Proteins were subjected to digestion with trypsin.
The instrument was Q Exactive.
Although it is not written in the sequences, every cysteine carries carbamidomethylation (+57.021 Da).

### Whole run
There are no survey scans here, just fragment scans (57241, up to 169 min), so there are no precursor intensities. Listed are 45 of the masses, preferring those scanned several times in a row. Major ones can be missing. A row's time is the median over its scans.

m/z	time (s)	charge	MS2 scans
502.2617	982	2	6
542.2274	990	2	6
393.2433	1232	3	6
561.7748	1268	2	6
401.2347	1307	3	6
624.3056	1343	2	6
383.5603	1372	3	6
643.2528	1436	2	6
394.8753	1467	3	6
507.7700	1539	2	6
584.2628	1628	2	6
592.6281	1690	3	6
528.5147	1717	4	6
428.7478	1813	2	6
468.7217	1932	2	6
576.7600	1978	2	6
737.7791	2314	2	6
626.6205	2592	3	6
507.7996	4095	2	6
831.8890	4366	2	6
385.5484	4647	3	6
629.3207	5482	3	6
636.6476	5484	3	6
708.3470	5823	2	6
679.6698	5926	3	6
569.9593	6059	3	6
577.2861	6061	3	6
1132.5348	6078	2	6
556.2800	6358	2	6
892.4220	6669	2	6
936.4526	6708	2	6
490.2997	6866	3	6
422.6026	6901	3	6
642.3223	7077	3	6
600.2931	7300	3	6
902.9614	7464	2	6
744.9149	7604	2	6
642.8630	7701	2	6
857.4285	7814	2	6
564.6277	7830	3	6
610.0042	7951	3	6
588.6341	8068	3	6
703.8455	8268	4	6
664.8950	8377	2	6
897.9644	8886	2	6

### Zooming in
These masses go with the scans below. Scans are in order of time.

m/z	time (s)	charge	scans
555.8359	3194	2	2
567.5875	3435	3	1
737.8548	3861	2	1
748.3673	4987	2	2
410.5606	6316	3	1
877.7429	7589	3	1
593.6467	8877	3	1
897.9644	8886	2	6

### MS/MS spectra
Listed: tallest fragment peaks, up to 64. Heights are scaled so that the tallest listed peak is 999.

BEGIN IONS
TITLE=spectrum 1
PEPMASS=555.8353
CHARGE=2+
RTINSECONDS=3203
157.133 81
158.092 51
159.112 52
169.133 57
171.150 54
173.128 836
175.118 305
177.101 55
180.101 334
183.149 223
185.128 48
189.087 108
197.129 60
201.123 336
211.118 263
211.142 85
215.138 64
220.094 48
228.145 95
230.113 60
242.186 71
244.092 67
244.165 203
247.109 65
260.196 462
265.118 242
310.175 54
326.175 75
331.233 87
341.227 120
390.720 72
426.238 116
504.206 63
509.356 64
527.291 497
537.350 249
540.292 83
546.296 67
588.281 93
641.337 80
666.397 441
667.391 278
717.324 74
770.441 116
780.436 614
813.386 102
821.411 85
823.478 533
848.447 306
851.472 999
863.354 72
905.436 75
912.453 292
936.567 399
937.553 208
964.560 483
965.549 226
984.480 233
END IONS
Potential peptides:
#1 ARIPVENALK: 0.90
Explained peaks: 260.196 (y(2)); 331.233 (y(3)); 770.441 (y(7)); 228.145 (b(2)); 341.227 (b(3)); 537.350 (b(5)); 666.397 (b(6)); 780.436 (b(7)); 390.720 (b(7)²⁺); 851.472 (b(8)); 426.238 (b(8)²⁺); 964.560 (b(9)); 242.186 (y(2)-H2O); 211.118 (b(2)-NH3); 509.356 (a(5)); 823.478 (a(8)); 936.567 (a(9))

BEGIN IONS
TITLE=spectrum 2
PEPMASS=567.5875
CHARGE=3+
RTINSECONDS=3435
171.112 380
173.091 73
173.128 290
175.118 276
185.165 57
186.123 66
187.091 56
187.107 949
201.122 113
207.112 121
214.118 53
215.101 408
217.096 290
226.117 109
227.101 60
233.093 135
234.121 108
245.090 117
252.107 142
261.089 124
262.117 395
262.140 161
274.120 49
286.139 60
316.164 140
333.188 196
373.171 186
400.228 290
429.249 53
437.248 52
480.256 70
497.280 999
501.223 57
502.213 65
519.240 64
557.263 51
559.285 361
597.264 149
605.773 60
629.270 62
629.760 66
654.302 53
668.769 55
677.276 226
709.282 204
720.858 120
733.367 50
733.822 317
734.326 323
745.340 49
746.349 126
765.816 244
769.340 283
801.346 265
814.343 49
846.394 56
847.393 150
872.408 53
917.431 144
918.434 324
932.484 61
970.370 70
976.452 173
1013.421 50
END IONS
Potential peptides:
#1 VALCYGQM(ox)NEPPGAR + a sodium ion in place of a proton (+21.982 Da) (site open): 0.90
Explained peaks: 175.118 (y(1)); 400.228 (y(4)); 497.280 (y(5)); 629.270 (y(11)²⁺); 709.282 (y(12)²⁺); 765.816 (y(13)²⁺); 801.346 (y(14)²⁺); 171.112 (b(2)); 480.256 (y(5)-NH3); 597.264 (y(11)-CH4SO²⁺); 677.276 (y(12)-CH4SO²⁺); 733.822 (y(13)-CH4SO²⁺); 769.340 (y(14)-CH4SO²⁺); 226.117 (internal PGA); 734.326 (y(13)-CH4SO²⁺ M+1)

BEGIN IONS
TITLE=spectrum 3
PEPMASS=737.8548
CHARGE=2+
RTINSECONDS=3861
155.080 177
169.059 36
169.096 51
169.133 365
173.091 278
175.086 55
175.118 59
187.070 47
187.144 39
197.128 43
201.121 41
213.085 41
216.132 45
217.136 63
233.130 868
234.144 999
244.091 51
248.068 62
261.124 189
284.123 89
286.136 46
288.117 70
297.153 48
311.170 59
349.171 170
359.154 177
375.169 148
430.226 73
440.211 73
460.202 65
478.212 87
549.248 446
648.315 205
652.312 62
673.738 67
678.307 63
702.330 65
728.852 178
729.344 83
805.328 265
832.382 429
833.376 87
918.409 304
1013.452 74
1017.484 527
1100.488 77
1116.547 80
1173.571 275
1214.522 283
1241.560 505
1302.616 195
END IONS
Potential peptides:
#1 ATEGVVISPYSDSK and a sodium ion in place of a proton (+21.982 Da), position not fixed by the fragments: 0.90
Explained peaks: 234.144 (y(2)); 805.328 (y(7)); 918.409 (y(8)); 1017.484 (y(9)); 1116.547 (y(10)); 1173.571 (y(11)); 1302.616 (y(12)); 702.330 (y(13)²⁺); 173.091 (b(2)); 359.154 (b(4)); 1241.560 (b(12)); 216.132 (y(2)-H2O); 155.080 (b(2)-H2O); 284.123 (b(3)-H2O); 440.211 (b(5)-H2O); 728.852 (prec-H2O²⁺); 729.344 (prec-NH3²⁺); 169.059 (internal EG-H2O); 187.070 (internal EG); 201.121 (internal IS); 261.124 (internal PY); 286.136 (internal EGV); 288.117 (internal TEG)

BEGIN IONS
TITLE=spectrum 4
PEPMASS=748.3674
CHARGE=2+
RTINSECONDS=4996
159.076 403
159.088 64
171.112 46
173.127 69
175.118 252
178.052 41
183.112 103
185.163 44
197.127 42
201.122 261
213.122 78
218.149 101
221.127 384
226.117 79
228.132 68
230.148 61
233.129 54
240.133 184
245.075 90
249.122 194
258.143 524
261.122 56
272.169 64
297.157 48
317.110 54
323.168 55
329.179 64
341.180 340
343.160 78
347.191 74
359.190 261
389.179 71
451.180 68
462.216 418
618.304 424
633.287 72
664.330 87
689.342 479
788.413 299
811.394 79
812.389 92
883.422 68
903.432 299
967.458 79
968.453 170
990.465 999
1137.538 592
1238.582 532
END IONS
Potential peptides:
#1 TGVTFSDVAGVDEAK: 0.99
Explained peaks: 218.149 (y(2)); 347.191 (y(3)); 462.216 (y(4)); 618.304 (y(6)); 689.342 (y(7)); 788.413 (y(8)); 903.432 (y(9)); 990.465 (y(10)); 1137.538 (y(11)); 1238.582 (y(12)); 159.076 (b(2)); 258.143 (b(3)); 359.190 (b(4)); 201.122 (y(2)-NH3); 329.179 (y(3)-H2O); 240.133 (b(3)-H2O); 341.180 (b(4)-H2O); 230.148 (a(3)); 171.112 (internal VA); 221.127 (internal TF-CO); 228.132 (internal VAG); 245.075 (internal DE); 249.122 (internal TF); 343.160 (internal DVAG); 451.180 (internal TFSD)

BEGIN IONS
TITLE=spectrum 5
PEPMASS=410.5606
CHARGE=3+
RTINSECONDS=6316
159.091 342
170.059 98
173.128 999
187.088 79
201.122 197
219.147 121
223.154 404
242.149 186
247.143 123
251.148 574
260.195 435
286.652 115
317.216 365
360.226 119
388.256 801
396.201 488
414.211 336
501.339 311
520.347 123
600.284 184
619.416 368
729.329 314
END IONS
Potential peptides:
#1 HLYWEIAGLK: 0.99
Explained peaks: 260.195 (y(2)); 317.216 (y(3)); 388.256 (y(4)); 501.339 (y(5)); 251.148 (b(2)); 414.211 (b(3)); 600.284 (b(4)); 729.329 (b(5)); 396.201 (b(3)-H2O); 223.154 (a(2)); 242.149 (internal IAG); 159.091 (Imm-W)

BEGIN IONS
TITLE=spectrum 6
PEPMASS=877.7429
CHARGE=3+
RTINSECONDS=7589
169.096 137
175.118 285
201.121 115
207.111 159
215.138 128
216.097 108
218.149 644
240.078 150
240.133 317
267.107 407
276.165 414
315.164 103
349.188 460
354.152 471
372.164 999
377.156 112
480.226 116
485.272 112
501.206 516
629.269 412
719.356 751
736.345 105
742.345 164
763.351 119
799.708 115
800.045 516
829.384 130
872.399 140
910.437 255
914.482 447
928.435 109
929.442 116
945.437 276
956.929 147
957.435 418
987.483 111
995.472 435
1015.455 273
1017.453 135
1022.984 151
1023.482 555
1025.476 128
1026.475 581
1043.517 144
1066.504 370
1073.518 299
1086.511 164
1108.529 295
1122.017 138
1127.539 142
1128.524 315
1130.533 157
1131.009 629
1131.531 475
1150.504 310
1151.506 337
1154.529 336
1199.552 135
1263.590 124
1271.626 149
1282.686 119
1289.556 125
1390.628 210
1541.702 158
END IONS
Potential peptides:
#1 AYHEQLSVAEITNAAFEPASMMAK plus a sodium ion in place of a proton (+21.982 Da), site not determined: 0.90
Explained peaks: 218.149 (y(2)); 349.188 (y(3)); 480.226 (y(4)); 1289.556 (y(12)); 945.437 (y(18)²⁺); 1130.533 (y(21)²⁺); 799.708 (y(22)³⁺); 372.164 (b(3)); 501.206 (b(4)); 629.269 (b(5)); 742.345 (b(6)); 829.384 (b(7)); 928.435 (b(8)); 1128.524 (b(10)); 201.121 (y(2)-NH3); 1122.017 (y(21)-NH3²⁺); 354.152 (b(3)-H2O); 910.437 (b(8)-H2O); 207.111 (a(2)); 929.442 (b(8) M+1)

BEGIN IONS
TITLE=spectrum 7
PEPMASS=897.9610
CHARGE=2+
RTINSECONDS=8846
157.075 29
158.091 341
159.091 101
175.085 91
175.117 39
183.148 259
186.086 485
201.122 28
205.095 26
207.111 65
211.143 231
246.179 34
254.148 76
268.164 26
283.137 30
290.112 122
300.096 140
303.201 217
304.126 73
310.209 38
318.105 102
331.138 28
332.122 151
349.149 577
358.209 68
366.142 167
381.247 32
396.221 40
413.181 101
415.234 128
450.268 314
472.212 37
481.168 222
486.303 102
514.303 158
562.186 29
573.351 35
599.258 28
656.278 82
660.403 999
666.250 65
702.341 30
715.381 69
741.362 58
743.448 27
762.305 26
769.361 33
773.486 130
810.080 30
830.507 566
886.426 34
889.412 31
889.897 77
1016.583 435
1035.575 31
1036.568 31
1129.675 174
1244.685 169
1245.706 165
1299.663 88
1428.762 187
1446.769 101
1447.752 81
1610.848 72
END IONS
Potential peptides:
#1 NAYW(ox)DLWGLPLFGVK: 0.90
Explained peaks: 246.179 (y(2)); 303.201 (y(3)); 450.268 (y(4)); 660.403 (y(6)); 773.486 (y(7)); 830.507 (y(8)); 1016.583 (y(9)); 1129.675 (y(10)); 1244.685 (y(11)); 1446.769 (y(12)); 186.086 (b(2)); 349.149 (b(3)); 666.250 (b(5)); 1428.762 (y(12)-H2O); 715.381 (y(12)-NH3²⁺); 331.138 (b(3)-H2O); 332.122 (b(3)-NH3); 762.305 (b(6)-NH3); 158.091 (a(2)); 183.148 (internal LP-CO); 205.095 (internal FG); 211.143 (internal LP); 268.164 (internal GLP); 290.112 (internal W(ox)D-CO); 318.105 (internal W(ox)D); 358.209 (internal PLF); 366.142 (internal YW(ox)); 381.247 (internal GLPL); 415.234 (internal PLFG); 481.168 (internal YW(ox)D); 514.303 (internal PLFGV); 159.091 (Imm-W)

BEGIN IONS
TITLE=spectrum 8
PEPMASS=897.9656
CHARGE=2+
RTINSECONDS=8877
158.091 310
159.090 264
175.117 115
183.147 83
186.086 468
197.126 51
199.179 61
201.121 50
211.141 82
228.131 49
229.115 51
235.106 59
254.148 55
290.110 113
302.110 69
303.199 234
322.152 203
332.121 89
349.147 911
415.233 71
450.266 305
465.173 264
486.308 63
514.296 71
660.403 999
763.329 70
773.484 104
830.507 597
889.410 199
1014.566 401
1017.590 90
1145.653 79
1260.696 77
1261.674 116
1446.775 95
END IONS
The same precursor as scan 7. A modification may sit on another residue here, which would move the fragments between the two sites. The peaks in common include that scan's b(2), b(3), y(3), y(4), y(6), y(7), y(8) and y(12).
Potential peptides:
#1 NAYWDLW(ox)GLPLFGVK: 0.90
Explained peaks: 303.199 (y(3)); 450.266 (y(4)); 660.403 (y(6)); 773.484 (y(7)); 830.507 (y(8)); 1145.653 (y(10)); 1260.696 (y(11)); 1446.775 (y(12)); 186.086 (b(2)); 349.147 (b(3)); 763.329 (b(6)); 332.121 (b(3)-NH3); 158.091 (a(2)); 183.147 (internal LP-CO); 201.121 (internal DL-CO); 211.141 (internal LP); 229.115 (internal DL); 235.106 (internal AY); 302.110 (internal WD); 415.233 (internal PLFG); 465.173 (internal YWD); 514.296 (internal PLFGV); 159.090 (Imm-W)

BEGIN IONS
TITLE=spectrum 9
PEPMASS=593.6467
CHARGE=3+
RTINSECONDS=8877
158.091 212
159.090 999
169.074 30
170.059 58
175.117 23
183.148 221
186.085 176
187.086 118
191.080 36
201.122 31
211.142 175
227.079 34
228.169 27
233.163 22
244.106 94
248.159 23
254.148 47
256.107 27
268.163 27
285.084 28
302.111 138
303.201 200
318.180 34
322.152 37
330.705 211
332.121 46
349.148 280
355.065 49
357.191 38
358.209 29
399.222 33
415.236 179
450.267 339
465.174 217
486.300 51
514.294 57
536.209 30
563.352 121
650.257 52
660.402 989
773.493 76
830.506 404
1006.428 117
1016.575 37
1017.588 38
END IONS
Relative to scan 7, this peptide measures about 15.99 Da lighter. Recurring here: scan 7's b(2), b(3), y(3), y(4), y(6), y(7), y(8) and y(9). Moved by the same mass: that scan's b(5) to 650.257.
Potential peptides:
#1 NAYWDLWGLPLFGVK: 0.99
Explained peaks: 303.201 (y(3)); 450.267 (y(4)); 563.352 (y(5)); 660.402 (y(6)); 330.705 (y(6)²⁺); 773.493 (y(7)); 830.506 (y(8)); 1016.575 (y(9)); 186.085 (b(2)); 349.148 (b(3)); 650.257 (b(5)); 1006.428 (b(8)); 228.169 (y(2)-H2O); 332.121 (b(3)-NH3); 158.091 (a(2)); 183.148 (internal LP-CO); 211.142 (internal LP); 244.106 (internal WG); 268.163 (internal GLP); 302.111 (internal WD); 318.180 (internal LFG); 357.191 (internal LWG); 358.209 (internal PLF); 465.174 (internal YWD); 514.294 (internal PLFGV); 536.209 (internal AYWD); 159.090 (Imm-W); 1017.588 (y(9) M+1)

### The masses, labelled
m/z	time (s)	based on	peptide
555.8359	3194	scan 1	ARIPVENALK
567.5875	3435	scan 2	VALCYGQM(ox)NEPPGAR with a sodium ion in place of a proton (+21.982 Da); the site is not settled
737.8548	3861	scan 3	ATEGVVISPYSDSK plus a sodium ion in place of a proton (+21.982 Da), site not determined
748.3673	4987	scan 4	TGVTFSDVAGVDEAK
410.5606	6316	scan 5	HLYWEIAGLK
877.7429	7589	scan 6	AYHEQLSVAEITNAAFEPASMMAK with a sodium ion in place of a proton (+21.982 Da); the site is not settled
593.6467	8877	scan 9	NAYWDLWGLPLFGVK
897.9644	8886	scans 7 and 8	NAYW(ox)DLWGLPLFGVK